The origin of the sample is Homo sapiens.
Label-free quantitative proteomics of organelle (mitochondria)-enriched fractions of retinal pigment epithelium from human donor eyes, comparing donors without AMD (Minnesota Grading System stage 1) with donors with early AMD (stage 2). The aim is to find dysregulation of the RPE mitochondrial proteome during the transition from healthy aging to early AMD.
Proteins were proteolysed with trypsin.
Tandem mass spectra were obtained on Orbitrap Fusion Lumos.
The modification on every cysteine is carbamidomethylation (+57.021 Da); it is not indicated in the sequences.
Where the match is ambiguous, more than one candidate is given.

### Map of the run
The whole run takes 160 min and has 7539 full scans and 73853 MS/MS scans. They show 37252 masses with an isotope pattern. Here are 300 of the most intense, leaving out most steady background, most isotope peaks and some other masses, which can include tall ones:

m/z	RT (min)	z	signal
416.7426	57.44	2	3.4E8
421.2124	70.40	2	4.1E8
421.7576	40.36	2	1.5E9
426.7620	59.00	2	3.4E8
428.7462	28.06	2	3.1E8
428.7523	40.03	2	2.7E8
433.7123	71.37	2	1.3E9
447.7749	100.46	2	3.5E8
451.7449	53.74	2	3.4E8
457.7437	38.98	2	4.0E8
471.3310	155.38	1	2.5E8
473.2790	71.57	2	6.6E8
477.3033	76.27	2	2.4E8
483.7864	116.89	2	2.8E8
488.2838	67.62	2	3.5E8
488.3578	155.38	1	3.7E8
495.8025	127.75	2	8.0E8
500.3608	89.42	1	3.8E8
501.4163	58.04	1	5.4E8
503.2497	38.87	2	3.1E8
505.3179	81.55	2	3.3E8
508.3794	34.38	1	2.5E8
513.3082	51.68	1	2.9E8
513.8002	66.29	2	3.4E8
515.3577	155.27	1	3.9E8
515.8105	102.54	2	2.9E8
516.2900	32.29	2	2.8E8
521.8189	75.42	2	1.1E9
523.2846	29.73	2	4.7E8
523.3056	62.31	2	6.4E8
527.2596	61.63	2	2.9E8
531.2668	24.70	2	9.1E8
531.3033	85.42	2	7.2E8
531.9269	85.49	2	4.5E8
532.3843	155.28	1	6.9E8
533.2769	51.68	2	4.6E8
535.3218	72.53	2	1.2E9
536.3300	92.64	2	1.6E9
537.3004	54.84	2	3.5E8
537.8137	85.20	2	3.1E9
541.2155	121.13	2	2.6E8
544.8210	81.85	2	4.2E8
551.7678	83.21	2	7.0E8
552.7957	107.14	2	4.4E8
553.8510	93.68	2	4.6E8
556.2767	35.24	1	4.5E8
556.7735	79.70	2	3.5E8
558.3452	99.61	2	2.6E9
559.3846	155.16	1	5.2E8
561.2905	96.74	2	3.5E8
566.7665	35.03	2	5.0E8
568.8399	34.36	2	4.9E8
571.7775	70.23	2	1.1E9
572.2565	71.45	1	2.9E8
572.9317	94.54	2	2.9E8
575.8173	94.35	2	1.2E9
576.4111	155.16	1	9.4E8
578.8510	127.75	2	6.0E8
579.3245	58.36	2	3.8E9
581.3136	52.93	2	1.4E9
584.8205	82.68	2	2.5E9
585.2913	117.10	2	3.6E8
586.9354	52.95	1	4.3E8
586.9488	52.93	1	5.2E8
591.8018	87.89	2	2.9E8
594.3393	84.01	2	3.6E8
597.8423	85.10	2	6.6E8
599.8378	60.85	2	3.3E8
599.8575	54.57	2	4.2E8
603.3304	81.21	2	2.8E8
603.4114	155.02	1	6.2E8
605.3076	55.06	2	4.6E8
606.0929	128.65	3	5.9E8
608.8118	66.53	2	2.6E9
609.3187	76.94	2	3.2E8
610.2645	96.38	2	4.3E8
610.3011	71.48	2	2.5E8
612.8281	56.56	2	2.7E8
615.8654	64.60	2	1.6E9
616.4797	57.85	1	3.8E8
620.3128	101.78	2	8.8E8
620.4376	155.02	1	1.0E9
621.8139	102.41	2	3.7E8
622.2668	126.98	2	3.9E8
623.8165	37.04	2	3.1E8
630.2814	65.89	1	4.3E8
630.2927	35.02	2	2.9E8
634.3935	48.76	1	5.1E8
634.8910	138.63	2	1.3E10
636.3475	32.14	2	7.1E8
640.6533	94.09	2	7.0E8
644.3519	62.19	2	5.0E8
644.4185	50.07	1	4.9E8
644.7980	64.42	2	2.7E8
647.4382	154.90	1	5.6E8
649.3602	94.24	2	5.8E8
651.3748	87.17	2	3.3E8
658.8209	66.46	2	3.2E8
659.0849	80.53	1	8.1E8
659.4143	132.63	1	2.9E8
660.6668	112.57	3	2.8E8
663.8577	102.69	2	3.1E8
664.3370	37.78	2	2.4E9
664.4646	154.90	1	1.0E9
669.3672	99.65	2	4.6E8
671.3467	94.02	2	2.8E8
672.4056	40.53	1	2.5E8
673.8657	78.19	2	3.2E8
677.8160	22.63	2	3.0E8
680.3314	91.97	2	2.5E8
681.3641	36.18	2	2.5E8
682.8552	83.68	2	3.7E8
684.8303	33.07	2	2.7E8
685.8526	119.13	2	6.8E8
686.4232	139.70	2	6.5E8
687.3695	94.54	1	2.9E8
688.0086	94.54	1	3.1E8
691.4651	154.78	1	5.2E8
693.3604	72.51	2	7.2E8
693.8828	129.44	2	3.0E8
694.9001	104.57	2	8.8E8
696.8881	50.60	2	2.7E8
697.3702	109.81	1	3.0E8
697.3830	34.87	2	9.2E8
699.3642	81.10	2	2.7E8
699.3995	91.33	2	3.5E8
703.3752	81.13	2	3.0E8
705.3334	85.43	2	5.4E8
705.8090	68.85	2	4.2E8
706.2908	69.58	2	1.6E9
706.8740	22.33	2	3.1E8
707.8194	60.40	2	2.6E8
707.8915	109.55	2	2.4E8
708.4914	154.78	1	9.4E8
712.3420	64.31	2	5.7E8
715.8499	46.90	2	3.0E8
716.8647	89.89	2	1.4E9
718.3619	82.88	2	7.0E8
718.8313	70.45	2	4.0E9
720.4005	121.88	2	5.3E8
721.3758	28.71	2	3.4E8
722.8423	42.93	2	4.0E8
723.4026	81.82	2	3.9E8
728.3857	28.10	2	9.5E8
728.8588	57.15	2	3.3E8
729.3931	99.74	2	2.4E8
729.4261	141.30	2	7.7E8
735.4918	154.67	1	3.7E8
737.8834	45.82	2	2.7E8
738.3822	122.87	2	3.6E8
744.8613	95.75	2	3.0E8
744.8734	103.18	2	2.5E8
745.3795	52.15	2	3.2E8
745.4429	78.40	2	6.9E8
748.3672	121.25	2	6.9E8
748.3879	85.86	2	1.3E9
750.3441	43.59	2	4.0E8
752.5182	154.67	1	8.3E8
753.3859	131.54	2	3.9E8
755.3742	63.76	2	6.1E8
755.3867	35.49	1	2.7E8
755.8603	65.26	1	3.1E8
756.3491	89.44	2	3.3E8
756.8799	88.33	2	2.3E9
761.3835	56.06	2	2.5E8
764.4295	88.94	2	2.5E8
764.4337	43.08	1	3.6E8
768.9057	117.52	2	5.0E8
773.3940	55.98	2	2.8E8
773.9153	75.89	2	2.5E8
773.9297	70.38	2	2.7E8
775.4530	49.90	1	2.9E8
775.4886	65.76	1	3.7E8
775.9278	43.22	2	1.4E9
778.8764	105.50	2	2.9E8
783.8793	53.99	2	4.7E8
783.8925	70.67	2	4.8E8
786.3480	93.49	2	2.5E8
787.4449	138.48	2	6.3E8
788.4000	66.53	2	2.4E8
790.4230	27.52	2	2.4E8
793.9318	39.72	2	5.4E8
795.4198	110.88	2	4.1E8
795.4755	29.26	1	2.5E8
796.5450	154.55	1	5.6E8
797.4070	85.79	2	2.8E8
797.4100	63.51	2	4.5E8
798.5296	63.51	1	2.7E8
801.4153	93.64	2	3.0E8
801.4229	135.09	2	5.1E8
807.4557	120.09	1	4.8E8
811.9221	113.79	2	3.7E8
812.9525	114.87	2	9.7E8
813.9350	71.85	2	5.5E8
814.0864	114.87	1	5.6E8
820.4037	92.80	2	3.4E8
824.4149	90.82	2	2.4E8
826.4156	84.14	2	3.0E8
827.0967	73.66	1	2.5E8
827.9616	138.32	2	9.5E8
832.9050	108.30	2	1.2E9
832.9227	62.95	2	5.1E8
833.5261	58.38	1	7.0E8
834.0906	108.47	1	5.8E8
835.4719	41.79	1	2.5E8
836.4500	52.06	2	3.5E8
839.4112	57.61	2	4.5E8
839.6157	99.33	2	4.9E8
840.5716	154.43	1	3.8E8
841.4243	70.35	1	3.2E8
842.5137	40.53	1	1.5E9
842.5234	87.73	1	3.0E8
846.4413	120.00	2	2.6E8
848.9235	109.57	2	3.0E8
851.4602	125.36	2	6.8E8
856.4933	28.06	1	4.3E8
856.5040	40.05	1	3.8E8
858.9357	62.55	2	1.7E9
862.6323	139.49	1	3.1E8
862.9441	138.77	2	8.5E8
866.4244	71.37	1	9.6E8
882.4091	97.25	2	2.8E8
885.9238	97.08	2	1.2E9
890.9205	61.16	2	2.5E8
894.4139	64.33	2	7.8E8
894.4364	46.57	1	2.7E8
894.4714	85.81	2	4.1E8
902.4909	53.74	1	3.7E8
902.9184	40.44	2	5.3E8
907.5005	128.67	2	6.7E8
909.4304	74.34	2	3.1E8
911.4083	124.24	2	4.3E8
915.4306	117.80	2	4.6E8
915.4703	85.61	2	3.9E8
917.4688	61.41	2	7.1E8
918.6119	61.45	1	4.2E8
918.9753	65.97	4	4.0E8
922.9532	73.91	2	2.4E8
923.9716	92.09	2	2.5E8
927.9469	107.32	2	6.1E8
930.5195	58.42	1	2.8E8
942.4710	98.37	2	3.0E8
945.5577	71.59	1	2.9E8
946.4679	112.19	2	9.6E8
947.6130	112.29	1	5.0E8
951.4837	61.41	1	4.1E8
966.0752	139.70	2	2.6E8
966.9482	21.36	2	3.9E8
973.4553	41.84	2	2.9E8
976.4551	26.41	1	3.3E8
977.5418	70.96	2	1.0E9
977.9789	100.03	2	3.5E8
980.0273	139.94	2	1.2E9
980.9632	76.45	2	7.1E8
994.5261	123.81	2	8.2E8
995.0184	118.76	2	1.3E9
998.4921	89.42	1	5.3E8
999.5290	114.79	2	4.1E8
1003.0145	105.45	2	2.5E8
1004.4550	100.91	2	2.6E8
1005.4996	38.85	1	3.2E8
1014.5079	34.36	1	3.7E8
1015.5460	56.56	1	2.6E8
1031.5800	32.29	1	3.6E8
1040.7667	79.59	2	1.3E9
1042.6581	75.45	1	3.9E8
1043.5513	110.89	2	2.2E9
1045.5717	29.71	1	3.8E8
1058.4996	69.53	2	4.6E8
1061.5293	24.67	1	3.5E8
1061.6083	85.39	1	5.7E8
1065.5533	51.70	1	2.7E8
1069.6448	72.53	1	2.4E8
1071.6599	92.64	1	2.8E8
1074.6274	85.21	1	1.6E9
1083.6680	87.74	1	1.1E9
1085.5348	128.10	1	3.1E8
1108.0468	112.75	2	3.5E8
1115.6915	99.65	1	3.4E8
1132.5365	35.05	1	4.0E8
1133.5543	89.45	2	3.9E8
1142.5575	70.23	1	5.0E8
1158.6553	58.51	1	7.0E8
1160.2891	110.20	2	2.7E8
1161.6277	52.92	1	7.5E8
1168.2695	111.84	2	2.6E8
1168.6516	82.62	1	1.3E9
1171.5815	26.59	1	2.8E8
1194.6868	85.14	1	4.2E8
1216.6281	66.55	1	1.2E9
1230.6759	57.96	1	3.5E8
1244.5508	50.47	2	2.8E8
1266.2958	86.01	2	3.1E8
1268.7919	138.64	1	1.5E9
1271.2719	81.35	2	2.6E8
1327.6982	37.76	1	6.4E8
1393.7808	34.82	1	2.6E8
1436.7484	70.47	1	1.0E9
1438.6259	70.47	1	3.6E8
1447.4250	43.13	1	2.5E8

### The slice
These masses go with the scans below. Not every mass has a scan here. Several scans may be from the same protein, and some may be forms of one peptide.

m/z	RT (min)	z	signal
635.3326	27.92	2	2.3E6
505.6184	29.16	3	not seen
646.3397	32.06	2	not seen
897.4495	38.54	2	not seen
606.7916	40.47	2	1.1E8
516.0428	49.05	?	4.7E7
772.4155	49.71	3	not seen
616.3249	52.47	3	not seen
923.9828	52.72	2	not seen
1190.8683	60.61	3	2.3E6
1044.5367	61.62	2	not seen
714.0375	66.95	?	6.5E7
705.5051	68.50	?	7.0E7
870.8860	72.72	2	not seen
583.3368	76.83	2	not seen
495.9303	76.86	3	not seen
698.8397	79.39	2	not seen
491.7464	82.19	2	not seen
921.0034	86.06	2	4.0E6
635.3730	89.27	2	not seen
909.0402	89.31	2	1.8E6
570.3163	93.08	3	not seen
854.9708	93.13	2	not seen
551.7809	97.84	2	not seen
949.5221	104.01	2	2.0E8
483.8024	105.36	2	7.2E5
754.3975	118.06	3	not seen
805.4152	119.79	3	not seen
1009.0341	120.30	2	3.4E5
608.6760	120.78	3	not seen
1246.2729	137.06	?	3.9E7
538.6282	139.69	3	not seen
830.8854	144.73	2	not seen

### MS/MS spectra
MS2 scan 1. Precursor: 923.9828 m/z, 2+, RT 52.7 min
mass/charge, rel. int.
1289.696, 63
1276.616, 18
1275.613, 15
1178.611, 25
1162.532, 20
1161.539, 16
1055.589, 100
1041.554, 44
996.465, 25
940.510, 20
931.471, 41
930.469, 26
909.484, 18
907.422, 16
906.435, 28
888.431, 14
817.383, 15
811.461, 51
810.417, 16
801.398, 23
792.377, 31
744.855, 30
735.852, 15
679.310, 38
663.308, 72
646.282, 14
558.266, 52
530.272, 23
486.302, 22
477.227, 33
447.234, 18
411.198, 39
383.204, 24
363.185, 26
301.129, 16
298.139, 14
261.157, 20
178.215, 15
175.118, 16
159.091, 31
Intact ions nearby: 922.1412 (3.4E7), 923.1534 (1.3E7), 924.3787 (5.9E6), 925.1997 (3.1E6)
Leading candidate: TTAHFPHPPQCTLLVK [0.90]
Identified fragments: 1055.589 = y9; 1289.696 = y11; 558.266 = b5; 411.198 = b4; 679.310 = b12-H2O^2; 792.377 = b7; 744.855 = b13^2; 383.204 = a4; 530.272 = a5; 801.398 = b14^2; 735.852 = b13-H2O^2
Another precursor seems to contribute: KPEASGPEAEPCPELHTEPVEPLTR [z=3] - 175.118 = y1; 486.302 = y4; 811.461 = y7; 940.510 = y8; 996.465 = b10; 1041.554 = y9; 1178.611 = y10

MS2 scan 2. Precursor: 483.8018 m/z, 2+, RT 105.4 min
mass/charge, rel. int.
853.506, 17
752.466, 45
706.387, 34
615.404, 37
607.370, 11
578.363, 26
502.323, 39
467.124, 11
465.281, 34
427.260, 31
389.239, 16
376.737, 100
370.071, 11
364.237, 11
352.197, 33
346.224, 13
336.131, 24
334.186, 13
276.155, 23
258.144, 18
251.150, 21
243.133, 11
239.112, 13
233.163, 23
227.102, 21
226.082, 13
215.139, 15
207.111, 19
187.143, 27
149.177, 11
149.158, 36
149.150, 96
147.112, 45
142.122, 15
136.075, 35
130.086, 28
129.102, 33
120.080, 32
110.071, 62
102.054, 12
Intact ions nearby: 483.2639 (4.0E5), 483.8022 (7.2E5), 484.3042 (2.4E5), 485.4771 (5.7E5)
Leading candidate: LTHLLLEK [0.99]
Identified fragments: 376.737 = y6^2; 110.071 = immonium H; 147.112 = y1; 752.466 = y6; 502.323 = y4; 615.404 = y5; 465.281 = b4; 352.197 = b3; 129.102 = y1-H2O; 427.260 = y7^2; 130.086 = y1-NH3; 187.143 = a2; 578.363 = b5; 276.155 = y2; 251.150 = int. HL; 258.144 = y2-H2O; 853.506 = y7; 389.239 = y3; 215.139 = b2; 346.224 = b6^2; 239.112 = int. TH; 334.186 = b3-H2O; 102.054 = immonium E; 243.133 = int. LE

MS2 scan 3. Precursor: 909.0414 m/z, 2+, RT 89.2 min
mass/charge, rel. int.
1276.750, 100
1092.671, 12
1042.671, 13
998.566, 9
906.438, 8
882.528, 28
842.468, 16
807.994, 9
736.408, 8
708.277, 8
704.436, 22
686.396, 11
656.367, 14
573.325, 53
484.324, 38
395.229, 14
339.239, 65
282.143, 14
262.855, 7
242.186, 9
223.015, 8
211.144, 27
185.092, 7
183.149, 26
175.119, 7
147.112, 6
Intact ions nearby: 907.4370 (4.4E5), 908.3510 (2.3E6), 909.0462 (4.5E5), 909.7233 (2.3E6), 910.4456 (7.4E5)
Leading candidate: TTPLKPSPLPVIPDTIK [0.90]
Identified fragments: 1276.750 = y12; 339.239 = int. PLK; 573.325 = y5; 882.528 = y8; 211.144 = int. PL; 183.149 = int. PL-CO; 395.229 = b4-H2O; 282.143 = b3-H2O; 1092.671 = y10; 686.396 = y6; 807.994 = y15^2; 242.186 = y2-H2O; 185.092 = b2-H2O; 147.112 = y1

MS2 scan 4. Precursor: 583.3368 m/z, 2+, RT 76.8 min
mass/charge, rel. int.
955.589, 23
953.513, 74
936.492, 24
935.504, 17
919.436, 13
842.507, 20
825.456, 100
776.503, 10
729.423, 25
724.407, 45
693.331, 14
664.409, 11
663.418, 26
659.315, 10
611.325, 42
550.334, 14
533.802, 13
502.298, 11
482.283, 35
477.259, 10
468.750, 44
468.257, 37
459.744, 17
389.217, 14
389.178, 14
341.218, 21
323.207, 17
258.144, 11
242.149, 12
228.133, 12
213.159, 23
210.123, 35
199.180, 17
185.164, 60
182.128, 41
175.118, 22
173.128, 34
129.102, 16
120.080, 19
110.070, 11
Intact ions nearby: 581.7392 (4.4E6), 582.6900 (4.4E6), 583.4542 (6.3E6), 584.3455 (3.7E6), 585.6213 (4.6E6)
Leading candidate: VLQTLEGHLR [0.99]
Identified fragments: 825.456 = y7; 953.513 = y8; 185.164 = a2; 724.407 = y6; 468.750 = y8-NH3^2; 611.325 = y5; 468.257 = y8-H2O^2; 482.283 = y4; 936.492 = y8-NH3; 213.159 = b2; 175.118 = y1; 341.218 = b3; 323.207 = b3-H2O; 935.504 = y8-H2O; 533.802 = y9^2; 242.149 = int. LQ; 110.070 = immonium H; 477.259 = y8^2

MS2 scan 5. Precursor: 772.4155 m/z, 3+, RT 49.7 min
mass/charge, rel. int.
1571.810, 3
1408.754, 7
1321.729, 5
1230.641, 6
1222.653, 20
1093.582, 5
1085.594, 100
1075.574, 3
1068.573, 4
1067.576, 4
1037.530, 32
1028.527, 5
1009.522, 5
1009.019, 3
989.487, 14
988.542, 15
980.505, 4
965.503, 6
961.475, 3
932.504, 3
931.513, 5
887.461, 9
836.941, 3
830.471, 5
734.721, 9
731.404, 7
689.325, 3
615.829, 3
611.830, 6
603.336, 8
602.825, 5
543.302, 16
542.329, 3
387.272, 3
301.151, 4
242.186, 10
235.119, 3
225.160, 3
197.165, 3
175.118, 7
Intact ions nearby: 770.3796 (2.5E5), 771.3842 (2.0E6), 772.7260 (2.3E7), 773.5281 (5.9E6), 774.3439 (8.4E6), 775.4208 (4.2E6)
Leading candidate: LKGSGVTTYSVHPGTVQSELVR [0.99]
Identified fragments: 1085.594 = y10; 1037.530 = y20^2; 1222.653 = y11; 543.302 = y10^2; 988.542 = y9; 242.186 = b2; 734.721 = y21^3; 887.461 = y16^2; 1408.754 = y13; 175.118 = y1; 731.404 = y6; 1230.641 = b12; 611.830 = y11^2; 965.503 = y18^2; 830.471 = y7; 1093.582 = b11; 1009.522 = y19^2 13C; 1028.527 = y20-H2O^2; 931.513 = y8; 602.825 = y11-H2O^2; 1321.729 = y12; 301.151 = int. GSGV; 1068.573 = y10-NH3; 1067.576 = y10-H2O; 1009.019 = y19^2; 235.119 = int. HP; 1571.810 = y14; 542.329 = b6; 387.272 = y3; 615.829 = b12^2; 836.941 = y15^2; 1075.574 = b11-H2O; 225.160 = b2-NH3

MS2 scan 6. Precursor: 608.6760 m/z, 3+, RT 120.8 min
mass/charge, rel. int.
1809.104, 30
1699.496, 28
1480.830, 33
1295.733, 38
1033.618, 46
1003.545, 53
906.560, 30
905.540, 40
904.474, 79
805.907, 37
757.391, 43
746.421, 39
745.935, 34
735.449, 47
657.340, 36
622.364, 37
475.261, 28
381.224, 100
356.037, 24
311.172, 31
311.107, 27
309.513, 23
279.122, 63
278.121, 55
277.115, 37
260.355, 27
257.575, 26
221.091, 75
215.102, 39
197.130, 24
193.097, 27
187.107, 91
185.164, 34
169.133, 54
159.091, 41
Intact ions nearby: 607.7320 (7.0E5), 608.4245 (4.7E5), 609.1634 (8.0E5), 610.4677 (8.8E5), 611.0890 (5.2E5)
Leading candidate: YGLPVNFQAVLLQPHK [0.90]
Identified fragments: 381.224 = y3; 221.091 = b2; 735.449 = y6; 1033.618 = y9; 622.364 = y5; 745.935 = y13^2; 311.172 = int. PVN; 193.097 = a2

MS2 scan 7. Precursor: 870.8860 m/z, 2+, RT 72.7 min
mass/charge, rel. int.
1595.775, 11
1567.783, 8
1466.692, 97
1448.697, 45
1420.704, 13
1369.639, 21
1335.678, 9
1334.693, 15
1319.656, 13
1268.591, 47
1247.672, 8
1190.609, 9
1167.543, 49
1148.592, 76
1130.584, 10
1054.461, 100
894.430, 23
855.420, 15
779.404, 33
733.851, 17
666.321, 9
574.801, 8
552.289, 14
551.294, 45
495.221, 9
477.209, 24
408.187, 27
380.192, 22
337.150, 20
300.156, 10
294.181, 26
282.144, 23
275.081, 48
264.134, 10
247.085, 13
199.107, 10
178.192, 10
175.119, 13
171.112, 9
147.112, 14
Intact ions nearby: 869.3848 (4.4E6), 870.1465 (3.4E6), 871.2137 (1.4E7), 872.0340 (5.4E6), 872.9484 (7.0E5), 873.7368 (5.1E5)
Leading candidate: NCPTTICDLDTQFR [0.99]
Identified fragments: 1054.461 = y8; 1466.692 = y12; 1167.543 = y9; 275.081 = b2; 1268.591 = y10; 551.294 = y4; 779.404 = y6; 894.430 = y7; 282.144 = int. PTT-H2O; 1369.639 = y11; 733.851 = y12^2; 247.085 = a2; 175.119 = y1; 199.107 = int. PT; 300.156 = int. PTT; 666.321 = y5; 171.112 = int. PT-CO

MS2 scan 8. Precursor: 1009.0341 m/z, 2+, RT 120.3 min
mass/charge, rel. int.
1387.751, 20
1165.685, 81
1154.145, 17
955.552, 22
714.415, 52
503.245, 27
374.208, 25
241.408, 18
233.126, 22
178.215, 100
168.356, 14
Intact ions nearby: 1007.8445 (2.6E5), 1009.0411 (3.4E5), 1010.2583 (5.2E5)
Leading candidate: DSFPYLEPLGAIPDVQKK [0.60]
Identified fragments: 1165.685 = y11; 714.415 = y6; 374.208 = int. PYL; 955.552 = y9

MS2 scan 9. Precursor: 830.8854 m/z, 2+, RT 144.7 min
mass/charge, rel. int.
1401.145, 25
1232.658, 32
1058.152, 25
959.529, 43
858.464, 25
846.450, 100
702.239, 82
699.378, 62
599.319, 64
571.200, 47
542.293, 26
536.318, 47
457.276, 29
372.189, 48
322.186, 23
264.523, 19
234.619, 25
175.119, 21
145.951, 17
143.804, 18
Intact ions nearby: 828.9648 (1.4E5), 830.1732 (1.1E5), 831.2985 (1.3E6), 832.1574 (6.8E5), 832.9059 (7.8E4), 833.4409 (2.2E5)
Leading candidate: [Gln->pyro-Glu]-QTEDNMLFYTIFR [0.99]
Identified fragments: 846.450 = y6; 702.239 = b6; 699.378 = y5; 536.318 = y4; 571.200 = b5; 959.529 = y7; 322.186 = y2; 175.119 = y1

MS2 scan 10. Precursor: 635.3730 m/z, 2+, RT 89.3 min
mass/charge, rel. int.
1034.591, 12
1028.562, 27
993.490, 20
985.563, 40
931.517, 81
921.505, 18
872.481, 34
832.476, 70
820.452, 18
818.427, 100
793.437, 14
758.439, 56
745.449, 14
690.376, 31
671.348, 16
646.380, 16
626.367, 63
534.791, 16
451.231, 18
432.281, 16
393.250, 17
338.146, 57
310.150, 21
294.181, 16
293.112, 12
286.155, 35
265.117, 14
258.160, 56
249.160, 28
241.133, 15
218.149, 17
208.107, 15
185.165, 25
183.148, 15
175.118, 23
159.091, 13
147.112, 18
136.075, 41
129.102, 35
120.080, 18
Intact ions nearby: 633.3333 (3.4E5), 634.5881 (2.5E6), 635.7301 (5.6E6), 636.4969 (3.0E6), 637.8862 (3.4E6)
Leading candidate: QPLVSVVDTIAK [0.99]
Identified fragments: 832.476 = y8; 626.367 = prec-H2O^2; 129.102 = y1-H2O; 921.505 = b9-H2O; 820.452 = b8-H2O; 147.112 = y1; 218.149 = y2; 646.380 = y6; 432.281 = y4; 208.107 = b2-H2O; 745.449 = y7; 1034.591 = b10-H2O

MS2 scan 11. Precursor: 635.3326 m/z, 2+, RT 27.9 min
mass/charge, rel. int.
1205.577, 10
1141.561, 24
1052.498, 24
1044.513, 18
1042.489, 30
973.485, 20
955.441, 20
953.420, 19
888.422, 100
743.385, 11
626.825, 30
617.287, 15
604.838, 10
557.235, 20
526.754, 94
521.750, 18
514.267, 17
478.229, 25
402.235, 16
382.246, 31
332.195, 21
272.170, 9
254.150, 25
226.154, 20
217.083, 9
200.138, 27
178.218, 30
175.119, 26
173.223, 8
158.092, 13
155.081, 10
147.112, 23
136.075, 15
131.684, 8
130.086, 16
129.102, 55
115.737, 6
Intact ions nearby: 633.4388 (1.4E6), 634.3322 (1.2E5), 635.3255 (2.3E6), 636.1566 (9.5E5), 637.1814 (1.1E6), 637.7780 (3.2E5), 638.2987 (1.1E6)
Leading candidate: KPGVPCLADGQK [0.90]
Identified fragments: 888.422 = y8; 129.102 = y1-H2O; 382.246 = b4; 626.825 = prec-NH3^2; 254.150 = int. PGV; 1141.561 = y11; 147.112 = y1; 332.195 = y3; 226.154 = b2; 557.235 = int. PCLAD; 1044.513 = y10; 130.086 = y1-NH3

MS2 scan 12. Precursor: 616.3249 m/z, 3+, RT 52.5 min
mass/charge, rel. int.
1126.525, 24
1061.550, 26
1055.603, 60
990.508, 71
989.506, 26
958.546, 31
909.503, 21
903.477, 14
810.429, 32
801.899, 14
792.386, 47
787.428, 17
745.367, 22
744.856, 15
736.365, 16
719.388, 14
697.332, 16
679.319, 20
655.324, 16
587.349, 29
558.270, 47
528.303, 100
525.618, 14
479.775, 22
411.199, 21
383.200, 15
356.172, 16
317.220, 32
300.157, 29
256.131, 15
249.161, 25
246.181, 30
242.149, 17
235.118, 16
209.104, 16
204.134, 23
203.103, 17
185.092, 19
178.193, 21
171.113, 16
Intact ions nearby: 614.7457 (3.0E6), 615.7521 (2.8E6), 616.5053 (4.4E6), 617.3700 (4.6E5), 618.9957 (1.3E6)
The same neutral mass as scan 1, at another charge and at about the same time. Shared peaks include scan 1's b4, b5, b7, b13^2 and y9.
Leading candidate: TTAHFPHPPQCTLLVK [0.99]
Identified fragments: 528.303 = y9^2; 1055.603 = y9; 558.270 = b5; 792.386 = b7; 958.546 = y8; 246.181 = y2; 479.775 = y8^2; 411.199 = b4; 679.319 = b12-H2O^2; 185.092 = b2-H2O; 203.103 = b2; 787.428 = y13^2; 356.172 = int. AHF; 209.104 = int. AH; 655.324 = b6; 744.856 = b13^2; 256.131 = b3-H2O

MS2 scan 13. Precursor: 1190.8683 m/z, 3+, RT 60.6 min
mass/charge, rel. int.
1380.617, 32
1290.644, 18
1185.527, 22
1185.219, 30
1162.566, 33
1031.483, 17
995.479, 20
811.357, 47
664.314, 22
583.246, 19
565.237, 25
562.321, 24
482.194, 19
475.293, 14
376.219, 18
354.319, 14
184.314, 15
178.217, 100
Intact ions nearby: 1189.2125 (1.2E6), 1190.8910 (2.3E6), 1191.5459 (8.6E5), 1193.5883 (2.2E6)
Leading candidate: ESQHTVEPLGSSPCCHQMDVQTDSPSLSVTAGK at M+1 [0.60]
Identified fragments: 811.357 = b7; 565.237 = b5-H2O; 562.321 = y6; 664.314 = b6-H2O; 583.246 = b5; 482.194 = b4; 1290.644 = y13; 376.219 = y4; 475.293 = y5

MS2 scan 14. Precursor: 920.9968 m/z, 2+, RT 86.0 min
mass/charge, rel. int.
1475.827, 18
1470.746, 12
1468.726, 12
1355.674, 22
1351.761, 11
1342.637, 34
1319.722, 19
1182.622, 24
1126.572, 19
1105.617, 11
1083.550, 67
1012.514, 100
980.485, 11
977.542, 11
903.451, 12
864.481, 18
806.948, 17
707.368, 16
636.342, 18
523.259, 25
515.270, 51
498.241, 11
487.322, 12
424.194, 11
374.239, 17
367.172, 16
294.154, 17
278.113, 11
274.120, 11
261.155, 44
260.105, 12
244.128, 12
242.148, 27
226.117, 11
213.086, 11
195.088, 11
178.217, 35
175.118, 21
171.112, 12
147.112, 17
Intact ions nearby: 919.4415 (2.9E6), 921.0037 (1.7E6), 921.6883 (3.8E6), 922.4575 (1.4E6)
Leading candidate: TQHGVLSQQFVELINK [0.99]
Identified fragments: 261.155 = y2; 523.259 = b5; 1126.572 = b10; 636.342 = b6; 374.239 = y3; 294.154 = int. HGV; 147.112 = y1; 367.172 = b3; 244.128 = y2-NH3; 487.322 = y4; 424.194 = b4; 213.086 = b2-NH3
Another precursor seems to contribute: VAAMQCVAPSIAEPGWR [z=2] - 171.112 = b2; 175.118 = y1; 242.148 = b3; 515.270 = y4; 1012.514 = y9; 1083.550 = y10; 1182.622 = y11

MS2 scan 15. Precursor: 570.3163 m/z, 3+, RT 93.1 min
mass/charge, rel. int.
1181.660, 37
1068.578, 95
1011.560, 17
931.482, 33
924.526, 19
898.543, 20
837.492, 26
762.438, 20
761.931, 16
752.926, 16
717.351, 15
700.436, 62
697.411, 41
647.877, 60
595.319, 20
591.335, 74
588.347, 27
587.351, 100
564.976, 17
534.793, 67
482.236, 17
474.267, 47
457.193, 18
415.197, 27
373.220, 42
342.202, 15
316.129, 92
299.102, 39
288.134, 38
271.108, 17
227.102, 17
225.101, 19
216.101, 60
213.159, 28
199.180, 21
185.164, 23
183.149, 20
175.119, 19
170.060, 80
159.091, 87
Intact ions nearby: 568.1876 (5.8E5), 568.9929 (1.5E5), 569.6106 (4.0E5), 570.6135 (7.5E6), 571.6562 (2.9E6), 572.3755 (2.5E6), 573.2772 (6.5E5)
Leading candidate: WEVLIGSSHILTPTR [0.99]
Identified fragments: 587.351 = y5; 1068.578 = y10; 316.129 = b2; 159.091 = immonium W; 591.335 = y11^2; 534.793 = y10^2; 700.436 = y6; 647.877 = y12^2; 474.267 = y4; 373.220 = y3; 697.411 = y13^2; 288.134 = a2; 1181.660 = y11; 213.159 = int. VL; 415.197 = b3; 837.492 = y7; 185.164 = int. VL-CO; 762.438 = y14^2 13C; 175.119 = y1; 924.526 = y8; 1011.560 = y9; 761.931 = y14^2; 752.926 = y14-H2O^2; 342.202 = int. EVL

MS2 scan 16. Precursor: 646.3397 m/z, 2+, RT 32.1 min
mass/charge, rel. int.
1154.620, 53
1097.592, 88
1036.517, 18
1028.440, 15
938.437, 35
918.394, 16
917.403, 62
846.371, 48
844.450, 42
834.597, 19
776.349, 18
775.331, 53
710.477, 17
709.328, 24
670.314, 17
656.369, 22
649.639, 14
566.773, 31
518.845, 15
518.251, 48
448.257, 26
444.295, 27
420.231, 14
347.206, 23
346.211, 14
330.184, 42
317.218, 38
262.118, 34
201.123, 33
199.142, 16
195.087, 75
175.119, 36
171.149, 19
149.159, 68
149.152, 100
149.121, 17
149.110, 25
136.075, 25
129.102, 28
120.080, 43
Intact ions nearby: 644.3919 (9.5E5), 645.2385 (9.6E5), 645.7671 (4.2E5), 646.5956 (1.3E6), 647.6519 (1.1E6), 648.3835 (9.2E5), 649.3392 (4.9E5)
Leading candidate: HGPGVSTPDVAVR [0.99]
Identified fragments: 1097.592 = y11; 195.087 = b2; 1154.620 = y12; 844.450 = y8; 175.119 = y1; 444.295 = y4; 656.369 = y6
Another precursor seems to contribute: FGGLAAGEDNGQR [z=2] - 262.118 = b3; 775.331 = y7; 846.371 = y8; 917.403 = y9

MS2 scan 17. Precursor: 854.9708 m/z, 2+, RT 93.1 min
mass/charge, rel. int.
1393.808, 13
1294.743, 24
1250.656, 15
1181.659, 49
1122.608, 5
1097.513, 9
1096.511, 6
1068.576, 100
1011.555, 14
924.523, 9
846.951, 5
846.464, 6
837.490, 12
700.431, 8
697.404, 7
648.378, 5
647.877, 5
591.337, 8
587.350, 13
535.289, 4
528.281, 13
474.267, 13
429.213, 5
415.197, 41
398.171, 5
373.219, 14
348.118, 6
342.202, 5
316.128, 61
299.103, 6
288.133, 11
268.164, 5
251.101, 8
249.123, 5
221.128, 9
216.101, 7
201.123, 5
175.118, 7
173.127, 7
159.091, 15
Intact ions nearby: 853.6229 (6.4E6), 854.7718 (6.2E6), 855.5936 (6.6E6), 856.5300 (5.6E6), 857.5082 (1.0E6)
Same neutral mass as scan 15, at another charge and at about the same time. Shared peaks include scan 15's y7, y8, y9, y10, y11, y11^2, y12^2 and y13^2.
Leading candidate: WEVLIGSSHILTPTR [0.99]
Identified fragments: 1068.576 = y10; 316.128 = b2; 1181.659 = y11; 415.197 = b3; 1294.743 = y12; 159.091 = immonium W; 1011.555 = y9; 373.219 = y3; 587.350 = y5; 474.267 = y4; 528.281 = b4; 1393.808 = y13; 837.490 = y7; 288.133 = a2; 924.523 = y8; 700.431 = y6; 591.337 = y11^2; 175.118 = y1; 697.404 = y13^2; 846.464 = prec-NH3^2; 342.202 = int. EVL; 648.378 = y12^2 13C; 647.877 = y12^2

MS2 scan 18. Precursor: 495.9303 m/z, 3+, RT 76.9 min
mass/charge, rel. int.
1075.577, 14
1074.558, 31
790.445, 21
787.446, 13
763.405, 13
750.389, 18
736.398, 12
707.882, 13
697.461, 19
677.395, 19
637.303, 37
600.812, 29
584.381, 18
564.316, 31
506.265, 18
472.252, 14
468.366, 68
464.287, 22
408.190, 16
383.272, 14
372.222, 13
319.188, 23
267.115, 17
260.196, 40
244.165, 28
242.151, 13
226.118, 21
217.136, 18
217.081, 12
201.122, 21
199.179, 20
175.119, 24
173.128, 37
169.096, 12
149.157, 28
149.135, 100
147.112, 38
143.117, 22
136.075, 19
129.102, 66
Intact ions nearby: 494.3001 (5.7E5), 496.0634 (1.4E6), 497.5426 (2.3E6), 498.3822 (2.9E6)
Leading candidate: APDKPGGILMMDLK [0.99]
Identified fragments: 129.102 = y1-H2O; 260.196 = y2; 147.112 = y1; 637.303 = y5; 1074.558 = y10; 750.389 = y6; 506.265 = y4; 472.252 = y13^3; 707.882 = y13^2; 736.398 = b8; 169.096 = b2

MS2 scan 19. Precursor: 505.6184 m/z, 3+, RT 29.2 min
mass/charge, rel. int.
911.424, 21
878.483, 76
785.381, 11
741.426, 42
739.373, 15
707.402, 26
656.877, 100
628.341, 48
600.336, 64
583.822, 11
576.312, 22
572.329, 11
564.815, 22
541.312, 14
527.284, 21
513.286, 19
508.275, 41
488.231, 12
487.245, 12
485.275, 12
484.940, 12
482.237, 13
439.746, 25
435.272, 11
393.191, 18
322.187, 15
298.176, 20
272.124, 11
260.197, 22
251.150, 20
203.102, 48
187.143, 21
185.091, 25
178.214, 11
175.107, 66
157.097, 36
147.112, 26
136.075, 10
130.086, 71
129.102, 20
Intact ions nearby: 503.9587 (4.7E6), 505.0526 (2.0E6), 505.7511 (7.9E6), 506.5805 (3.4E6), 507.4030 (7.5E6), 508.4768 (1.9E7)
Leading candidate: TTLALHHLSSGHLK [0.99]
Identified fragments: 656.877 = y12^2; 878.483 = y8; 130.086 = y1-NH3; 175.107 = a2; 600.336 = y11^2; 203.102 = b2; 628.341 = y6; 741.426 = y7; 508.275 = y9^2; 147.112 = y1; 707.402 = y13^2; 439.746 = y8^2; 185.091 = b2-H2O; 260.197 = y2; 564.815 = y10^2; 251.150 = int. LH; 129.102 = y1-H2O; 298.176 = b3-H2O; 322.187 = int. ALH; 541.312 = y5; 435.272 = int. LALH
Another precursor seems to contribute: VGDYGSLSGR [z=2] - 157.097 = b2; 272.124 = b3; 576.312 = y6; 739.373 = y7; 911.424 = y9

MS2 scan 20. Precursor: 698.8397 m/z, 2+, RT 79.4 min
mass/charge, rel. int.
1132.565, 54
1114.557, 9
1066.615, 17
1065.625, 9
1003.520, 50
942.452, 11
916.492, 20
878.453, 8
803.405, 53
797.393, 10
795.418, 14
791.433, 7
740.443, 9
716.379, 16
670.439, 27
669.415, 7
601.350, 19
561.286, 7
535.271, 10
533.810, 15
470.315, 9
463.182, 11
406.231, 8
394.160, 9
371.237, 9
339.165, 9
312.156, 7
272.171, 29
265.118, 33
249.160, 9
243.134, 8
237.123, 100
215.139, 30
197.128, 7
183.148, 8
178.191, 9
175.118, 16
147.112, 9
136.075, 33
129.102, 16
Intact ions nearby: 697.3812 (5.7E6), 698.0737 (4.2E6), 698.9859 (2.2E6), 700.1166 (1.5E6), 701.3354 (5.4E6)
Leading candidate: TYESLSDMVVPR [0.99]
Identified fragments: 237.123 = a2; 1132.565 = y10; 803.405 = y7; 1003.520 = y9; 265.118 = b2; 136.075 = immonium Y; 272.171 = y2; 916.492 = y8; 601.350 = y5; 175.118 = y1; 716.379 = y6; 463.182 = b4-H2O; 1114.557 = y10-H2O; 394.160 = b3; 371.237 = y3; 197.128 = int. VP

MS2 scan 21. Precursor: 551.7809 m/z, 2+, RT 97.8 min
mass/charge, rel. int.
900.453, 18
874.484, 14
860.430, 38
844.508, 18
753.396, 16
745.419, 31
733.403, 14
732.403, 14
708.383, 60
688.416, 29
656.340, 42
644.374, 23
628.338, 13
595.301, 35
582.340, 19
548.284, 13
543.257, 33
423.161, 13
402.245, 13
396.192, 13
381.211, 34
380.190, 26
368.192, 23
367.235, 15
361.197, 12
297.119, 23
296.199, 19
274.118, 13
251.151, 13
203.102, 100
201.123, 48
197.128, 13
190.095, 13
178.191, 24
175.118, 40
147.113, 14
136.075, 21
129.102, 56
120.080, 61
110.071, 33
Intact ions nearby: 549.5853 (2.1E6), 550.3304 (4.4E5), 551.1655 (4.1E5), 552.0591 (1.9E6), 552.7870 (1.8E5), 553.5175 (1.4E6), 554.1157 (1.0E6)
Leading candidate: ELHYLPFPS [0.95]
Identified fragments: 203.102 = y2; 120.080 = immonium F; 656.340 = b5; 860.430 = y7; 543.257 = b4; 110.071 = immonium H; 380.190 = b3; 368.192 = b6-H2O^2; 136.075 = immonium Y; 900.453 = b7; 753.396 = b6

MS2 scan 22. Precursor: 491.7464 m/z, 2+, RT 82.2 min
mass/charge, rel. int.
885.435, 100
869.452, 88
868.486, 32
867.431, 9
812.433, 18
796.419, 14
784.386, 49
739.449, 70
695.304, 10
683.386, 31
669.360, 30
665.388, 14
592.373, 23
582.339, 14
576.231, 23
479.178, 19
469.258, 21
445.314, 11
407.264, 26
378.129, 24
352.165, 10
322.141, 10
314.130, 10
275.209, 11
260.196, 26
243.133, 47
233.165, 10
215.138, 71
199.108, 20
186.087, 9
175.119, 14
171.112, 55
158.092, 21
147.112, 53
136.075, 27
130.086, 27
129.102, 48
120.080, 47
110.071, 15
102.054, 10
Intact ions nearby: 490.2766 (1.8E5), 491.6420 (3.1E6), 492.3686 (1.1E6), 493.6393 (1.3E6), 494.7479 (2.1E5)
Leading candidate: PTDFDFLK [0.99]
Identified fragments: 885.435 = y7; 171.112 = a2; 147.112 = y1; 784.386 = y6; 129.102 = y1-H2O; 120.080 = immonium F; 669.360 = y5; 130.086 = y1-NH3; 260.196 = y2; 407.264 = y3; 378.129 = int. DFD; 576.231 = b5; 199.108 = b2; 479.178 = int. TDFD; 867.431 = y7-H2O

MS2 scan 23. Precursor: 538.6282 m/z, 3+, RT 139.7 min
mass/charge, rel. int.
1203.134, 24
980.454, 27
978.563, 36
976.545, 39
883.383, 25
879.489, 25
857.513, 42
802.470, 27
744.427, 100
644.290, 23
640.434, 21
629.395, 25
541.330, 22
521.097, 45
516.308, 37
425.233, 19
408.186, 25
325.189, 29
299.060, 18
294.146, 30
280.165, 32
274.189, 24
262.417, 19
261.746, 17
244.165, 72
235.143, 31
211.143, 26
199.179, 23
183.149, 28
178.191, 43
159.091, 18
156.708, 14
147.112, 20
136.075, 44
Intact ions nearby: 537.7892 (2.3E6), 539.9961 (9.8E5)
Leading candidate: QAEESVLIDILEVR [0.90]
Identified fragments: 744.427 = y6; 857.513 = y7; 516.308 = y4; 629.395 = y5; 274.189 = y2; 644.290 = b6

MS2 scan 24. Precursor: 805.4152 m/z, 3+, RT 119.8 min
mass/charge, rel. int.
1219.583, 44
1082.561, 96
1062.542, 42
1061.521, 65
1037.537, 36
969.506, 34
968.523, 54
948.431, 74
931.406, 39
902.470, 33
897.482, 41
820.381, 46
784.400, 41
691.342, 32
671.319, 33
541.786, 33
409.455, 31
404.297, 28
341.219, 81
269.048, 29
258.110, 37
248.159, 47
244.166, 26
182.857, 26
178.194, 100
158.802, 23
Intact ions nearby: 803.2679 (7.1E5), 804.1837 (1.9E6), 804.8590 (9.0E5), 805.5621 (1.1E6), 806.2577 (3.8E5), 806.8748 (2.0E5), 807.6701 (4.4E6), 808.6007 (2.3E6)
Leading candidate: LYHEQLLANLSAIQEQWETK [0.99]
Identified fragments: 1082.561 = b9; 948.431 = y7; 1061.521 = y8; 968.523 = b8; 248.159 = y2; 820.381 = y6; 1219.583 = y10; 784.400 = b6; 897.482 = b7; 931.406 = y7-NH3; 258.110 = int. EQ; 541.786 = b9^2; 671.319 = b5; 691.342 = y5

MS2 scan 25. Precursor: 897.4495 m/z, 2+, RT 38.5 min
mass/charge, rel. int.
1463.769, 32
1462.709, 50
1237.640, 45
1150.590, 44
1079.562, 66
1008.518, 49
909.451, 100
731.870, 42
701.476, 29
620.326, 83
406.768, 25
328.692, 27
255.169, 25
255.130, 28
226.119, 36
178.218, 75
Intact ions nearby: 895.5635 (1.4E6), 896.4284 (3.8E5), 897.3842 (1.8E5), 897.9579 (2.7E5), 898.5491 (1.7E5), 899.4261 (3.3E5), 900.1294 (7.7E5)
Leading candidate: LSMPQSAAVSTTPPHNR [0.90]
Identified fragments: 909.451 = y8; 620.326 = y5; 1079.562 = y10; 1008.518 = y9; 1237.640 = y12; 1150.590 = y11; 731.870 = y14^2; 226.119 = int. PQ

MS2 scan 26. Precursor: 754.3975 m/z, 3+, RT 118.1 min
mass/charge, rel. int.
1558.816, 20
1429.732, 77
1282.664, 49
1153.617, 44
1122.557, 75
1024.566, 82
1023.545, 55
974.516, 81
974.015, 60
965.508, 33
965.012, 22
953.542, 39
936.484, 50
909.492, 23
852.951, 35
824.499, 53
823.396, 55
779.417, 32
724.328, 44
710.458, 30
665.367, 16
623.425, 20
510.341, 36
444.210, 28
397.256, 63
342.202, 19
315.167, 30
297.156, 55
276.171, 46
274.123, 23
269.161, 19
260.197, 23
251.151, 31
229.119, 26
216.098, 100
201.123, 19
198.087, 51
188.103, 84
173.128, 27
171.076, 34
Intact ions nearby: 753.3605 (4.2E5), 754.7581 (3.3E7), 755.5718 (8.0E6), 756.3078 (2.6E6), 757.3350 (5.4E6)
Leading candidate: NTVEIFKFEEAENSLLHLK [0.99]
Identified fragments: 216.098 = b2; 188.103 = a2; 974.516 = y16^2 13C; 1429.732 = y12; 397.256 = y3; 974.015 = y16^2; 1023.545 = y17^2; 297.156 = b3-H2O; 824.499 = y7; 198.087 = b2-H2O; 1282.664 = y11; 276.171 = int. FK; 1153.617 = y10; 953.542 = y8; 510.341 = y4; 852.951 = y14^2; 965.508 = y16-NH3^2; 779.417 = y13^2; 251.151 = int. LH; 710.458 = y6; 315.167 = b3; 444.210 = b4; 173.128 = int. TV-CO; 229.119 = int. VE; 260.197 = y2; 909.492 = y15^2; 965.012 = y16-H2O^2; 623.425 = y5; 342.202 = int. VEI; 201.123 = int. TV
Another precursor seems to contribute: AAMIWIVGEYAER [z=2] - 274.123 = b3; 724.328 = y6; 823.396 = y7; 936.484 = y8; 1122.557 = y9

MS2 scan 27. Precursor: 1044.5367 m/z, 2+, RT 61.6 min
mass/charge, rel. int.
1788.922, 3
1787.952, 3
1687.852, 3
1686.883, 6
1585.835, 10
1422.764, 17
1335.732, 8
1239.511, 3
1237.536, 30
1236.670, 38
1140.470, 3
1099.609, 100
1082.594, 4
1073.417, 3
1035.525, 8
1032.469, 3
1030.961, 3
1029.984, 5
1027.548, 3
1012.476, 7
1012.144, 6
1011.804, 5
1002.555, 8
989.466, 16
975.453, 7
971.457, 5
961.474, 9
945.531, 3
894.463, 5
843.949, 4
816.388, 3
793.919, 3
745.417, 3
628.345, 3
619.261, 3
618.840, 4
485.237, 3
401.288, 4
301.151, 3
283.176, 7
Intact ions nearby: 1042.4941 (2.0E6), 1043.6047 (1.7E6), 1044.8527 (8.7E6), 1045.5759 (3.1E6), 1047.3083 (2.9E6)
Leading candidate: GSGVTTYSVHPGTVQSELVR[Methyl] [0.70] or GSGVTTYSVHPGTVQSE[Methyl]LVR [0.15]
Positional isomers that this scan does not fully resolve.
Identified fragments for the leading candidate: 1099.609 = y10; 1236.670 = y11; 1422.764 = y13; 989.466 = b10; 1585.835 = y14; 961.474 = a10; 1035.525 = prec-H2O^2; 1002.555 = y9; 1335.732 = y12; 1686.883 = y15; 971.457 = b10-H2O; 894.463 = y16^2; 618.840 = y11^2; 843.949 = y15^2; 401.288 = y3; 1082.594 = y10-NH3; 745.417 = y6; 1787.952 = y16; 485.237 = b6-H2O; 945.531 = y8; 301.151 = b4

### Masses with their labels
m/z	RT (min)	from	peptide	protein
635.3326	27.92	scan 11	KPGVPCLADGQK	MREG
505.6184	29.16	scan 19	TTLALHHLSSGHLK	EMC1
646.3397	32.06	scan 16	HGPGVSTPDVAVR	NEO1
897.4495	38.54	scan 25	LSMPQSAAVSTTPPHNR	RALGAPB
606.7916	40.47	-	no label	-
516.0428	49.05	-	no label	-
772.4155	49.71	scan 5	LKGSGVTTYSVHPGTVQSELVR	RDH11
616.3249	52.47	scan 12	TTAHFPHPPQCTLLVK	EMC1
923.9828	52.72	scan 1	TTAHFPHPPQCTLLVK	EMC1
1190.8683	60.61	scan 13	ESQHTVEPLGSSPCCHQMDVQTDSPSLSVTAGK at M+1 (uncertain)	CNST, if the peptide is right
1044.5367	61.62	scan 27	GSGVTTYSVHPGTVQSELVR[Methyl] (site uncertain)	RDH11
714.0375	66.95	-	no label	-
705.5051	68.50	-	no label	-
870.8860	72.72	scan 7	NCPTTICDLDTQFR	SORL1
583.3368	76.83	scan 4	VLQTLEGHLR	FLOT2
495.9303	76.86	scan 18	APDKPGGILMMDLK	PON2
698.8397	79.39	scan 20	TYESLSDMVVPR	ATP6V1C2
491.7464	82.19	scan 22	PTDFDFLK	SGK3 (or a close relative)
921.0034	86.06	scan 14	TQHGVLSQQFVELINK	STX4
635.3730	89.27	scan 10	QPLVSVVDTIAK	ATP6V1C2
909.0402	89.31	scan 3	TTPLKPSPLPVIPDTIK	HUWE1
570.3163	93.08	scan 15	WEVLIGSSHILTPTR	STXBP2
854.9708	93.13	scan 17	WEVLIGSSHILTPTR	STXBP2
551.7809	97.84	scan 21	ELHYLPFPS	MREG
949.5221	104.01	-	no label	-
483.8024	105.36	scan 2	LTHLLLEK	RDH11
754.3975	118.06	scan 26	NTVEIFKFEEAENSLLHLK	PON2
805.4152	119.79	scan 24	LYHEQLLANLSAIQEQWETK	CNST
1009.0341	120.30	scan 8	DSFPYLEPLGAIPDVQKK (uncertain)	PLCL1, if the peptide is right
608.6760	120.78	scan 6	YGLPVNFQAVLLQPHK	ATP6V1C2
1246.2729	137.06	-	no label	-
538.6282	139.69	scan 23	QAEESVLIDILEVR	SORCS2
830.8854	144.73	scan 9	[Gln->pyro-Glu]-QTEDNMLFYTIFR	RMC1

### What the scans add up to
- Scans 1, 12 and 19: 2 peptides of ER membrane protein complex subunit 1 (EMC1, Q8N766). These scans cover residues 149-162 and 577-592 of its 993 residues.
- Scans 2, 5 and 27: 3 peptides of Retinol dehydrogenase 11 (RDH11, Q8TC12). These scans cover residues 156-163 and 220-241 of its 318 residues.
- Scans 6, 10 and 20: 3 peptides of V-type proton ATPase subunit C 2 (ATP6V1C2, Q8NEY4). These scans cover residues 115-126, 199-210 and 355-370 of its 427 residues.
- Scans 11 and 21: 2 peptides of Melanoregulin (MREG, Q8N565). These scans cover residues 193-213 of its 214 residues.
- Scans 18 and 26: 2 peptides of Serum paraoxonase/arylesterase 2 (PON2, Q15165). These scans cover residues 78-91 and 138-156 of its 354 residues.